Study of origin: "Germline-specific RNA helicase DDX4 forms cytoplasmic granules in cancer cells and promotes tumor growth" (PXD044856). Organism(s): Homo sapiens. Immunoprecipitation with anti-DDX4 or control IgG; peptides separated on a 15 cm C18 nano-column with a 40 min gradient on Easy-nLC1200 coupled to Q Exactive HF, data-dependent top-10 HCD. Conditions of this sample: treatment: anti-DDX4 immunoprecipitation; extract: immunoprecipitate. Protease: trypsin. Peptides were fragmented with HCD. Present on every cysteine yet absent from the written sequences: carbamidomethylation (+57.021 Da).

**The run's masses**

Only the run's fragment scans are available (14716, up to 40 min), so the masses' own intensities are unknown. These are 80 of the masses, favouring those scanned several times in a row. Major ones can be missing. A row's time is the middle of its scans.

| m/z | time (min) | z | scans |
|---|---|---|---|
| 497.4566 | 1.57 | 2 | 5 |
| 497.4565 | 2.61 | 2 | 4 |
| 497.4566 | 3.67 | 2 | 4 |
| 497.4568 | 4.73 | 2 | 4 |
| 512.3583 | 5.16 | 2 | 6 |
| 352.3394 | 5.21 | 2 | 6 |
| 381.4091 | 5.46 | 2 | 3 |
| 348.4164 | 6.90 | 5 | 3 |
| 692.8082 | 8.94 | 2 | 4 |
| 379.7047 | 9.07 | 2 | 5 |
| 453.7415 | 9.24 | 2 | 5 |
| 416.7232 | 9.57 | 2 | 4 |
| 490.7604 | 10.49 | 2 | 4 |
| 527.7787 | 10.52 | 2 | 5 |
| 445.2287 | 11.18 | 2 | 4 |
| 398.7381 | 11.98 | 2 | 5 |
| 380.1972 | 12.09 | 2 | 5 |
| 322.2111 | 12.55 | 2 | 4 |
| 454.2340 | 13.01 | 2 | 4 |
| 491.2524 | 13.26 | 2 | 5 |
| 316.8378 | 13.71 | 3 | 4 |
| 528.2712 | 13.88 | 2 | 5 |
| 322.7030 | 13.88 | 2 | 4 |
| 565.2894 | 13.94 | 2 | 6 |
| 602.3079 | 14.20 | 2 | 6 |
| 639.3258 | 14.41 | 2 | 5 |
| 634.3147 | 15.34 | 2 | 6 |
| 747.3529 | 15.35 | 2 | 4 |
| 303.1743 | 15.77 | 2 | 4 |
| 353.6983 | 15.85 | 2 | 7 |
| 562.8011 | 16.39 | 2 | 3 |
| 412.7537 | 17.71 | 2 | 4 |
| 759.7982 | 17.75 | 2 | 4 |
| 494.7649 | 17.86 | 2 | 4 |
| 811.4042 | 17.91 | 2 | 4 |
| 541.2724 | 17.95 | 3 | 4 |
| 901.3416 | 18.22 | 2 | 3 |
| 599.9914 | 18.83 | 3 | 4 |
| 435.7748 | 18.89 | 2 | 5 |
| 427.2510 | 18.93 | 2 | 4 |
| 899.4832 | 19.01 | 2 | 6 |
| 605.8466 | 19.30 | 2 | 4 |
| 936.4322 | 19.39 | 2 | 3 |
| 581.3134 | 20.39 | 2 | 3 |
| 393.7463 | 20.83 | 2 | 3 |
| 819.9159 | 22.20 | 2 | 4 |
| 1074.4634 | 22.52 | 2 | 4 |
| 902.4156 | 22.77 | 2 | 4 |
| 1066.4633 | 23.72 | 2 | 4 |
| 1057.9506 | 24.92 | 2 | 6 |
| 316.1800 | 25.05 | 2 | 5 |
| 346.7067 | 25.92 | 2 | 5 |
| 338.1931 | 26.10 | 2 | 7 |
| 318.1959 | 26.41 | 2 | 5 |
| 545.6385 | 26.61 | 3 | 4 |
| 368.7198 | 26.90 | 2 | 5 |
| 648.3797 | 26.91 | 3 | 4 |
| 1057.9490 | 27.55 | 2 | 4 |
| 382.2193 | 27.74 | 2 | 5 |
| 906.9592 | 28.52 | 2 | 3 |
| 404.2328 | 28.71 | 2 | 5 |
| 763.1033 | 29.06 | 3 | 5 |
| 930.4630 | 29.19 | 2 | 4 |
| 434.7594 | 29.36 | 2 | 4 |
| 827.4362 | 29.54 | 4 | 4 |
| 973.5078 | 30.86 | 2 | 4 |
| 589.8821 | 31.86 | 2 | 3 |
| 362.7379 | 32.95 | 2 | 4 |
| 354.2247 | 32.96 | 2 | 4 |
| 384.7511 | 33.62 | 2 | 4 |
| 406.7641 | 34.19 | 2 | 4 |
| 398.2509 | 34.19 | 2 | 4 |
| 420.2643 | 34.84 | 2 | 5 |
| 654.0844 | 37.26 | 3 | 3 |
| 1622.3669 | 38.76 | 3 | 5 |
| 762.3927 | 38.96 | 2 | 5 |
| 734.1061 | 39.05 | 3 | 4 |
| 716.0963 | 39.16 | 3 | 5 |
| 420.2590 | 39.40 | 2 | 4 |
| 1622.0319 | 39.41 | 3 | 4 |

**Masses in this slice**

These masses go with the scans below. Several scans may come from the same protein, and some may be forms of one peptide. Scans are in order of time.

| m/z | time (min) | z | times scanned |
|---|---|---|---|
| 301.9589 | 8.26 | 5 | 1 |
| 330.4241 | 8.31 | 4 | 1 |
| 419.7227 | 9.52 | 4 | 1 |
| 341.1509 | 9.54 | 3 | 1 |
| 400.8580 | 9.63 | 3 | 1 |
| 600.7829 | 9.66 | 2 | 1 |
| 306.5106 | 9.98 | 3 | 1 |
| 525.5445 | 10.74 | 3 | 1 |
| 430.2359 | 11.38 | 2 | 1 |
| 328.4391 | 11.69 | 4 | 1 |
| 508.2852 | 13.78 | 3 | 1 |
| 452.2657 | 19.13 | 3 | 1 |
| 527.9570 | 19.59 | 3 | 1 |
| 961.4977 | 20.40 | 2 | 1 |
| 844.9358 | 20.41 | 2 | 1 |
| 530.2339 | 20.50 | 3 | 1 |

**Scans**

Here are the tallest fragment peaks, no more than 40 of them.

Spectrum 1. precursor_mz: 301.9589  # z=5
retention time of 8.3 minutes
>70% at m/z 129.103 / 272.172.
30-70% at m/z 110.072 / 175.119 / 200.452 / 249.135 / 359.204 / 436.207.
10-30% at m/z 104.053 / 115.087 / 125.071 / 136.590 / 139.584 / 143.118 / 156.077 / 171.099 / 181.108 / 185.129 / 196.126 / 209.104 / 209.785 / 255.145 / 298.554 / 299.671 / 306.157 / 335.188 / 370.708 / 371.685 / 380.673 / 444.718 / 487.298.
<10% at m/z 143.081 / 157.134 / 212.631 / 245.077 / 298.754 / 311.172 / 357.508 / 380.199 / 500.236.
Best hit: KHGLAHDEMKSPR, probability 99%
From: Thyroid hormone receptor-associated protein 3 (THRAP3, Q9Y2W1)
Marked peaks: 104.053 (M immonium); 110.072 (H immonium); 125.071 (b(2)-17(2+)); 136.590 (y(2)(2+)); 157.134 (internal-LA-28); 171.099 (y(3)-18(2+)); 175.119 (y(1)); 181.108 (internal-AH-28); 185.129 (internal-LA); 209.104 (internal-AH); 245.077 (internal-DE); 249.135 (b(2)-17); 255.145 (y(2)-17); 272.172 (y(2)); 298.554 (prec-17(5+)); 298.754 (prec-17(5+) M+1); 306.157 (b(3)-17); 357.508 (y(9)(3+)); 359.204 (y(3)); 371.685 (b(7)-17(2+)); 380.199 (b(7)(2+)); 436.207 (b(8)-17(2+)); 444.718 (b(8)(2+)); 487.298 (y(4)); 500.236 (y(8)(2+))

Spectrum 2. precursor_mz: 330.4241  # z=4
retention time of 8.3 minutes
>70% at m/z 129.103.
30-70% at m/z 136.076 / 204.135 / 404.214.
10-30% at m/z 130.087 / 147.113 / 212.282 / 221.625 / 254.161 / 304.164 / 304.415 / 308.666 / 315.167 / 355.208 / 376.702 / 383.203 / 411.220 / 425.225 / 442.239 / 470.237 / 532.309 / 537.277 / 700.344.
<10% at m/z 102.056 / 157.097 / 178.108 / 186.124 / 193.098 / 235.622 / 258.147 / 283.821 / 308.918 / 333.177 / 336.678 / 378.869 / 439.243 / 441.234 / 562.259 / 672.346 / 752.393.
Best hit: SPREPGYKAEGK, probability 99%
From: Thyroid hormone receptor-associated protein 3 (THRAP3, Q9Y2W1)
Marked peaks: 102.056 (E immonium); 129.103 (y(1)-18); 130.087 (y(1)-17); 136.076 (Y immonium); 147.113 (y(1)); 157.097 (a(2)); 178.108 (y(5)(3+)); 186.124 (y(2)-18); 204.135 (y(2)); 235.622 (b(4)(2+)); 254.161 (internal-PR); 258.147 (y(5)-17(2+)); 283.821 (y(8)(3+)); 308.666 (y(11)(4+)); 308.918 (y(11)(4+) M+1); 315.167 (y(3)-18); 333.177 (y(3)); 376.702 (y(7)(2+)); 378.869 (y(10)(3+)); 383.203 (internal-PRE); 404.214 (y(4)); 411.220 (y(11)(3+)); 425.225 (y(8)(2+)); 442.239 (a(4)); 470.237 (b(4)); 532.309 (y(5)); 537.277 (internal-PREPG); 700.344 (internal-PREPGY); 752.393 (y(7))

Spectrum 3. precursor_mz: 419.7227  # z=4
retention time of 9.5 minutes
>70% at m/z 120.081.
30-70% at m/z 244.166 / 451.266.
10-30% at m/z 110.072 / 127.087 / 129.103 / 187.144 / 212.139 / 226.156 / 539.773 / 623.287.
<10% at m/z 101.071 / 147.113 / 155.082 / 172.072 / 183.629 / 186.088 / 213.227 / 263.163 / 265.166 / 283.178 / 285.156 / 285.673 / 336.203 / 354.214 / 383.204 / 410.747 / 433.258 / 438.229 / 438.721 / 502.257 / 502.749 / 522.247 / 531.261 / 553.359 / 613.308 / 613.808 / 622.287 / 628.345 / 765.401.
Best hit: GPKPAFGQQHQQQPK, probability 99%
From: YLP motif-containing protein 1 (YLPM1, P49750)
Marked peaks: 101.071 (Q immonium); 110.072 (H immonium); 120.081 (F immonium); 127.087 (a(2)); 129.103 (y(1)-18); 147.113 (y(1)); 155.082 (b(2)); 186.088 (internal-GQ); 226.156 (y(2)-18); 244.166 (y(2)); 265.166 (b(3)-18); 283.178 (b(3)); 354.214 (y(3)-18); 383.204 (y(6)(2+)); 433.258 (b(5)-18); 438.721 (y(7)-17(2+)); 451.266 (b(5)); 502.749 (y(8)-17(2+)); 531.261 (y(9)-17(2+)); 539.773 (y(9)(2+)); 613.308 (y(10)(2+)); 613.808 (y(10)(2+) M+1); 628.345 (y(5)); 765.401 (y(6))

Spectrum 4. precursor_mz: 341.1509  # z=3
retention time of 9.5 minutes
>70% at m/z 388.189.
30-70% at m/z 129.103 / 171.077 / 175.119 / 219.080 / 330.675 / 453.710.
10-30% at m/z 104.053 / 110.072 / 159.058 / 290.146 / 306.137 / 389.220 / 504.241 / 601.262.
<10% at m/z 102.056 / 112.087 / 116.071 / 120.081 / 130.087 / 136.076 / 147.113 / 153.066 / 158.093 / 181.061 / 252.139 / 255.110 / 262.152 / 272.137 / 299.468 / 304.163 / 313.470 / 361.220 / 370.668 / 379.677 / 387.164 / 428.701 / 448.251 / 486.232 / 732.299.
Best hit: DMDRDVDR, probability 99%
From: YLP motif-containing protein 1 (YLPM1, P49750)
Marked peaks: 104.053 (M immonium); 112.087 (R-17 immonium); 158.093 (y(1)-17); 175.119 (y(1)); 219.080 (a(2)); 272.137 (y(2)-18); 290.146 (y(2)); 330.675 (y(5)(2+)); 379.677 (y(6)-17(2+)); 387.164 (internal-DRD); 388.189 (y(6)(2+)); 453.710 (y(7)(2+)); 486.232 (y(4)-18); 504.241 (y(4)); 732.299 (b(6))

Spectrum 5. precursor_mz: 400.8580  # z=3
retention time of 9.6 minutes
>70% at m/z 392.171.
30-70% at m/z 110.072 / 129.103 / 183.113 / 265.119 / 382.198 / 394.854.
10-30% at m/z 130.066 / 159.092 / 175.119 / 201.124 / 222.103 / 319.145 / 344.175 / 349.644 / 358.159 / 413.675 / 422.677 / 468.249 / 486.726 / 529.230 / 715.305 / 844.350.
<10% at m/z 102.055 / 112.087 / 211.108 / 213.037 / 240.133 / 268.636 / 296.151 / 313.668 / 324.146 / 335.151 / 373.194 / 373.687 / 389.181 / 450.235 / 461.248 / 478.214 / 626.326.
Best hit: EVKEWHGCR, probability 99%
From: ATP-dependent RNA helicase DDX1 (DDX1, Q92499)
Marked peaks: 102.055 (a(1)); 110.072 (H immonium); 112.087 (R-17 immonium); 159.092 (W immonium); 175.119 (y(1)); 201.124 (a(2)); 211.108 (b(2)-18); 265.119 (y(4)(2+)); 296.151 (internal-WH-28); 324.146 (internal-WH); 335.151 (y(2)); 349.644 (y(5)-17(2+)); 358.159 (y(5)(2+)); 392.171 (y(3)); 394.854 (prec-18(3+)); 413.675 (y(6)-18(2+)); 422.677 (y(6)(2+)); 468.249 (b(4)-18); 478.214 (y(7)-17(2+)); 486.726 (y(7)(2+)); 529.230 (y(4)); 715.305 (y(5)); 844.350 (y(6))

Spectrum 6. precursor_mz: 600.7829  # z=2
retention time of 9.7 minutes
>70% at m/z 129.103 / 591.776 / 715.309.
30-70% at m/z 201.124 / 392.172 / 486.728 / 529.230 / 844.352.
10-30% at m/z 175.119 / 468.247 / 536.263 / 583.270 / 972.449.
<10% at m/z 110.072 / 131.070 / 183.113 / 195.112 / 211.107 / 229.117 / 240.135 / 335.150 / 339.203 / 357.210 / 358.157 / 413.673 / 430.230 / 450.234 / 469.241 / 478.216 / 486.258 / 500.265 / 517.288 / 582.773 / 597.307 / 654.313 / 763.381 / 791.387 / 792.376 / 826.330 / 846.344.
Same neutral mass as scan 5, in a different charge state and at about the same time. The peaks in common include that scan's y(1), y(2), y(3), y(4), y(5), y(5)(2+), y(6) and y(7)(2+).
Best hit: EVKEWHGCR, probability 99%
From: ATP-dependent RNA helicase DDX1 (DDX1, Q92499)
Marked peaks: 110.072 (H immonium); 175.119 (y(1)); 201.124 (a(2)); 211.107 (b(2)-18); 229.117 (b(2)); 335.150 (y(2)); 339.203 (b(3)-18); 357.210 (b(3)); 358.157 (y(5)(2+)); 392.172 (y(3)); 413.673 (y(6)-18(2+)); 468.247 (b(4)-18); 478.216 (y(7)-17(2+)); 486.258 (b(4)); 486.728 (y(7)(2+)); 529.230 (y(4)); 536.263 (y(8)(2+)); 591.776 (prec-18(2+)); 715.309 (y(5)); 791.387 (b(6)-18); 792.376 (b(6)-17); 844.352 (y(6)); 972.449 (y(7))

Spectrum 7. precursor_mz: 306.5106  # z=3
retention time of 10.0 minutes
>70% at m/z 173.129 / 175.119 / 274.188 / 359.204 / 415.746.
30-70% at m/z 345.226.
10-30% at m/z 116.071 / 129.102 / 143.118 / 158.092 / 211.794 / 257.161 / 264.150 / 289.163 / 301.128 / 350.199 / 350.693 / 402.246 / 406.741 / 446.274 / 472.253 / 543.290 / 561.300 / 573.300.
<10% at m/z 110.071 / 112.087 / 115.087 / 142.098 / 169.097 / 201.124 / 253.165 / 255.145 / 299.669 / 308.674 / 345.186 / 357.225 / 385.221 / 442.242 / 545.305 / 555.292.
Best hit: SLRDTAVR, probability 99%
From: Gamma-tubulin complex component 3 (TUBGCP3, Q96CW5)
Marked peaks: 112.087 (R-17 immonium); 158.092 (y(1)-17); 173.129 (a(2)); 175.119 (y(1)); 201.124 (b(2)); 257.161 (y(2)-17); 274.188 (y(2)); 345.226 (y(3)); 350.199 (y(6)-18(2+)); 350.693 (y(6)-17(2+)); 357.225 (b(3)); 359.204 (y(6)(2+)); 385.221 (internal-LRD); 406.741 (y(7)-18(2+)); 415.746 (y(7)(2+)); 446.274 (y(4)); 472.253 (b(4)); 543.290 (y(5)-18); 545.305 (a(5)); 555.292 (b(5)-18); 561.300 (y(5)); 573.300 (b(5))

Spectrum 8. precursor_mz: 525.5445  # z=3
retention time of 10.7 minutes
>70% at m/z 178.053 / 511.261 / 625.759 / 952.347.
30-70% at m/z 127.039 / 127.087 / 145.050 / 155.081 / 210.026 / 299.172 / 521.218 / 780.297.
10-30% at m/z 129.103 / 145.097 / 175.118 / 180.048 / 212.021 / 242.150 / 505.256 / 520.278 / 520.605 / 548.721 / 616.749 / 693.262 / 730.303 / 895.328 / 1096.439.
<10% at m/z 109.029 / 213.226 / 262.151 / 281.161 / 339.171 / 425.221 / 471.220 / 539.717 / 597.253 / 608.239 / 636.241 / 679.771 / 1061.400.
Best hit: not identified

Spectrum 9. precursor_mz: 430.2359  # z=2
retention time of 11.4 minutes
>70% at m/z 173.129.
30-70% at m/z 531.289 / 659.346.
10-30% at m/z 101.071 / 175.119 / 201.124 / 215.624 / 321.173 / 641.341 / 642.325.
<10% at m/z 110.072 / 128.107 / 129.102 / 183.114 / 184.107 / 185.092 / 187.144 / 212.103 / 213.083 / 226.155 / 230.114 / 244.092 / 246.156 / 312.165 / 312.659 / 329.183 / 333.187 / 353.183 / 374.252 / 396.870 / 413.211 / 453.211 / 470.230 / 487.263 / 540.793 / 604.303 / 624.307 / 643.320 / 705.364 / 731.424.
Best hit: SLQTPSAR, probability 99%
From: Ribosomal oxygenase 1 (RIOX1, Q9H6W3)
Marked peaks: 101.071 (Q immonium); 173.129 (a(2)); 175.119 (y(1)); 183.114 (b(2)-18); 185.092 (internal-PS); 201.124 (b(2)); 212.103 (internal-QT-18); 215.624 (y(4)(2+)); 230.114 (internal-QT); 246.156 (y(2)); 321.173 (y(6)-18(2+)); 329.183 (b(3)); 333.187 (y(3)); 531.289 (y(5)); 641.341 (y(6)-18); 642.325 (y(6)-17); 659.346 (y(6))

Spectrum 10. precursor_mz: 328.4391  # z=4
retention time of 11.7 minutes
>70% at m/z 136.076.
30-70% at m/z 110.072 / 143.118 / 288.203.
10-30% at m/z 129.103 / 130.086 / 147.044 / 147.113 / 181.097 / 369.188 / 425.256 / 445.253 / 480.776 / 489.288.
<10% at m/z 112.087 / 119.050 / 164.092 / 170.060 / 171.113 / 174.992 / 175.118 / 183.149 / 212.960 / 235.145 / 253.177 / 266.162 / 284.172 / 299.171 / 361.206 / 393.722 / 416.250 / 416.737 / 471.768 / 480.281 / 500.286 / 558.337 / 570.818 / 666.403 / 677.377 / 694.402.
Best hit: AVYQARPQLHK, probability 99%
From: E3 ubiquitin/ISG15 ligase TRIM25 (TRIM25, Q14258)
Marked peaks: 110.072 (H immonium); 112.087 (R-17 immonium); 129.103 (y(1)-18); 130.086 (y(1)-17); 136.076 (Y immonium); 143.118 (a(2)); 147.113 (y(1)); 171.113 (b(2)); 266.162 (y(2)-18); 284.172 (y(2)); 425.256 (y(7)(2+)); 480.776 (y(8)-17(2+)); 489.288 (y(8)(2+)); 570.818 (y(9)(2+))

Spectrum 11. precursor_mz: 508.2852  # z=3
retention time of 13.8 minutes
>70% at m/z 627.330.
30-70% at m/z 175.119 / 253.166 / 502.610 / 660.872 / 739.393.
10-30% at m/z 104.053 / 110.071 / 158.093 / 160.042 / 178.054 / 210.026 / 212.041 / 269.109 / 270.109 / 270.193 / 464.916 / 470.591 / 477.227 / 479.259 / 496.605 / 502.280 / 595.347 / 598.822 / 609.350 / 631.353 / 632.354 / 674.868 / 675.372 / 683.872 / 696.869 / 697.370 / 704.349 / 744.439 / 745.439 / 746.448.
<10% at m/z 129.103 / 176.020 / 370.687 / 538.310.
Best hit: LRGPGGPR(+28.03)GGLGGGMR, probability 35%
From: Ras GTPase-activating protein-binding protein 1 (G3BP1, Q13283), if the peptide is right
Marked peaks: 104.053 (M immonium); 158.093 (y(1)-17); 175.119 (y(1)); 253.166 (b(2)-17); 270.193 (b(2)); 470.591 (y(15)(3+)); 477.227 (y(5)); 502.280 (prec-18(3+)); 502.610 (prec-17(3+)); 538.310 (b(6)); 598.822 (y(13)(2+)); 609.350 (b(14)(2+)); 627.330 (y(14)(2+)); 674.868 (b(15)(2+)); 675.372 (b(15)(2+) M+1); 696.869 (y(15)-17(2+)); 697.370 (y(15)-17(2+) M+1); 704.349 (y(8))

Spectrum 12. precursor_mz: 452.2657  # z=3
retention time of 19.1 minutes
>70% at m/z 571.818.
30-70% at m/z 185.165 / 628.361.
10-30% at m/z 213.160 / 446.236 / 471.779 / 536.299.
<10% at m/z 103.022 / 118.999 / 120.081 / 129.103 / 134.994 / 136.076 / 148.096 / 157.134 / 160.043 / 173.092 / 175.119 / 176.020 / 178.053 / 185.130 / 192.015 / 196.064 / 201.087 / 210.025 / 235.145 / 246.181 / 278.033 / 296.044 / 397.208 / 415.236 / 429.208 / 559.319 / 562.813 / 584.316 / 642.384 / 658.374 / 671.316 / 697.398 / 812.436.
Best hit: VLAELNRIPSSR, probability 99%
From: Ribosomal oxygenase 1 (RIOX1, Q9H6W3)
Marked peaks: 157.134 (internal-LA-28); 173.092 (internal-AE-28); 175.119 (y(1)); 185.130 (internal-LA); 185.165 (a(2)); 201.087 (internal-AE); 213.160 (b(2)); 415.236 (y(7)(2+)); 429.208 (y(4)-17); 446.236 (y(4)); 471.779 (y(8)(2+)); 536.299 (y(9)(2+)); 559.319 (y(5)); 562.813 (y(10)-18(2+)); 571.818 (y(10)(2+)); 628.361 (y(11)(2+)); 812.436 (y(7)-17)

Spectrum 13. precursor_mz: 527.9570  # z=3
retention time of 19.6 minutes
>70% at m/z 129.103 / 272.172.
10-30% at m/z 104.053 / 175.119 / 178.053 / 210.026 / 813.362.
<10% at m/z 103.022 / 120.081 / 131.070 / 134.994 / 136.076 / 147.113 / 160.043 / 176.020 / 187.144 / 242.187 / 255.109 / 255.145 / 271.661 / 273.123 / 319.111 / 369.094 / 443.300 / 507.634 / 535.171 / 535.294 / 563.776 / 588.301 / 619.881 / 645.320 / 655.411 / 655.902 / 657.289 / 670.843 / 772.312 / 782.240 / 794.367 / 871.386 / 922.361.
Best hit: LKTLAALVDHCQGR, probability 90%
From: Gamma-tubulin complex component 3 (TUBGCP3, Q96CW5)
Marked peaks: 175.119 (y(1)); 242.187 (b(2)); 563.776 (y(10)(2+)); 657.289 (y(5)); 670.843 (y(12)(2+)); 772.312 (y(6)); 871.386 (y(7))

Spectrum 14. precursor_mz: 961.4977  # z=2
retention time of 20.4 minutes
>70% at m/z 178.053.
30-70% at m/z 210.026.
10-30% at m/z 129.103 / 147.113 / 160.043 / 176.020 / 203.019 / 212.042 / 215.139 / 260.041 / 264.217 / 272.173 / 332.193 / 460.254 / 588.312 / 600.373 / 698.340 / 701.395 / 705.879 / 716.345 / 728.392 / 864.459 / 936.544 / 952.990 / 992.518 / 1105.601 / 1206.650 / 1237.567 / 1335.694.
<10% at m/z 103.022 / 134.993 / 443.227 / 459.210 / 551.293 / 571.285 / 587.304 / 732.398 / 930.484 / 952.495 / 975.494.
Best hit: LTEDKETLQYLQQNAK, probability 99%
From: Gamma-tubulin complex component 2 (TUBGCP2, Q9BSJ2)
Marked peaks: 129.103 (y(1)-18); 147.113 (y(1)); 215.139 (b(2)); 332.193 (y(3)); 443.227 (y(4)-17); 459.210 (b(4)); 460.254 (y(4)); 571.285 (y(5)-17); 587.304 (b(5)); 588.312 (y(5)); 698.340 (b(6)-18); 701.395 (y(6)); 716.345 (b(6)); 732.398 (y(12)(2+)); 864.459 (y(7)); 930.484 (b(8)); 952.495 (prec-18(2+)); 952.990 (prec-17(2+)); 975.494 (y(8)-17); 992.518 (y(8)); 1105.601 (y(9)); 1206.650 (y(10)); 1335.694 (y(11))

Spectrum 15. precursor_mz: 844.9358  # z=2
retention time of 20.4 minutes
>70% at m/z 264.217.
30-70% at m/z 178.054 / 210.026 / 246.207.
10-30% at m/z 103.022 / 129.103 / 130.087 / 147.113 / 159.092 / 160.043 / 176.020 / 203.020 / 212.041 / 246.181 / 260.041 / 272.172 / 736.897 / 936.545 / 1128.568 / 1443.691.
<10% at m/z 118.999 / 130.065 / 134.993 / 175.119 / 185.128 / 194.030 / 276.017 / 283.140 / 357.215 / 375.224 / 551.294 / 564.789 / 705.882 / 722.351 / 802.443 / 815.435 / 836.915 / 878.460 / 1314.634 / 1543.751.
Best hit: TDAQSRPTSLAWEVK, probability 90%
From: S phase cyclin A-associated protein in the endoplasmic reticulum (SCAPER, Q9BY12)
Marked peaks: 129.103 (y(1)-18); 130.087 (y(1)-17); 147.113 (y(1)); 159.092 (W immonium); 246.181 (y(2)); 357.215 (y(3)-18); 375.224 (y(3)); 564.789 (b(11)(2+)); 722.351 (b(13)(2+)); 736.897 (y(13)(2+)); 815.435 (y(7)-17); 1128.568 (b(11)); 1314.634 (b(12)); 1443.691 (b(13))

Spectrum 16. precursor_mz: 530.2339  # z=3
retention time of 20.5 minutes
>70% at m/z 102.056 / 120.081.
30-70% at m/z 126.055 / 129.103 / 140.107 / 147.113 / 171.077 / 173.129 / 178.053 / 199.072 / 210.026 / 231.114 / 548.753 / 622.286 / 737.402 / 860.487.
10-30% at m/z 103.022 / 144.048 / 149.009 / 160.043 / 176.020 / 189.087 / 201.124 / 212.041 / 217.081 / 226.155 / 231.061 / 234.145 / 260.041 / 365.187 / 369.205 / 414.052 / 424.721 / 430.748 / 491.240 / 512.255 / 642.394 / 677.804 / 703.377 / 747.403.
Best hit: ESEFDDEPKFMSK, probability 99%
From: Thyroid hormone receptor-associated protein 3 (THRAP3, Q9Y2W1)
Marked peaks: 102.056 (a(1)); 120.081 (F immonium); 129.103 (y(1)-18); 147.113 (y(1)); 189.087 (a(2)); 199.072 (b(2)-18); 217.081 (b(2)); 226.155 (internal-PK); 231.061 (internal-DD); 234.145 (y(2)); 365.187 (y(3)); 369.205 (y(6)(2+)); 424.721 (y(7)-18(2+)); 491.240 (y(8)(2+)); 512.255 (y(4)); 548.753 (y(9)(2+)); 622.286 (y(10)(2+)); 677.804 (y(11)-18(2+)); 737.402 (y(6))

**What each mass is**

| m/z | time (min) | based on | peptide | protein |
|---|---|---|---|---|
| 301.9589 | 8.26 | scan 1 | KHGLAHDEMKSPR | THRAP3 |
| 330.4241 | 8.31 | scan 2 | SPREPGYKAEGK | THRAP3 |
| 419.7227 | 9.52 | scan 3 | GPKPAFGQQHQQQPK | YLPM1 |
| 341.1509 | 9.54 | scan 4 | DMDRDVDR | YLPM1 |
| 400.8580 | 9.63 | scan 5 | EVKEWHGCR | DDX1 |
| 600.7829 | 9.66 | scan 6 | EVKEWHGCR | DDX1 |
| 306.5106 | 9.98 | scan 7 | SLRDTAVR | TUBGCP3 |
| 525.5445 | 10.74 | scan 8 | not assigned | - |
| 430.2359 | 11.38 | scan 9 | SLQTPSAR | RIOX1 |
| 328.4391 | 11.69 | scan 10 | AVYQARPQLHK | TRIM25 |
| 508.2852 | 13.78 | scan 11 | LRGPGGPR(+28.03)GGLGGGMR (only a guess) | G3BP1, if the peptide is right |
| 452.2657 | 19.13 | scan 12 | VLAELNRIPSSR | RIOX1 |
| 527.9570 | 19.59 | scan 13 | LKTLAALVDHCQGR | TUBGCP3 |
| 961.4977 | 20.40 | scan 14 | LTEDKETLQYLQQNAK | TUBGCP2 |
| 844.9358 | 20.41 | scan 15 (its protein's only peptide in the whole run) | TDAQSRPTSLAWEVK | SCAPER (rests on one peptide) |
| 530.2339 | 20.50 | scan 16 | ESEFDDEPKFMSK | THRAP3 |

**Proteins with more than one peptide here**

- Scans 1, 2 and 16: 3 peptides of Thyroid hormone receptor-associated protein 3 (THRAP3, Q9Y2W1). These scans cover residues 443-455 and 688-709 of its 955 residues.
- Scans 3 and 4: 2 peptides of YLP motif-containing protein 1 (YLPM1, P49750). These scans cover residues 839-853 and 1285-1292 of its 2146 residues.
- Scans 7 and 13: 2 peptides of Gamma-tubulin complex component 3 (TUBGCP3, Q96CW5). These scans cover residues 286-293 and 378-391 of its 907 residues.
- Scans 9 and 12: 2 peptides of Ribosomal oxygenase 1 (RIOX1, Q9H6W3). These scans cover residues 114-121 and 188-199 of its 641 residues.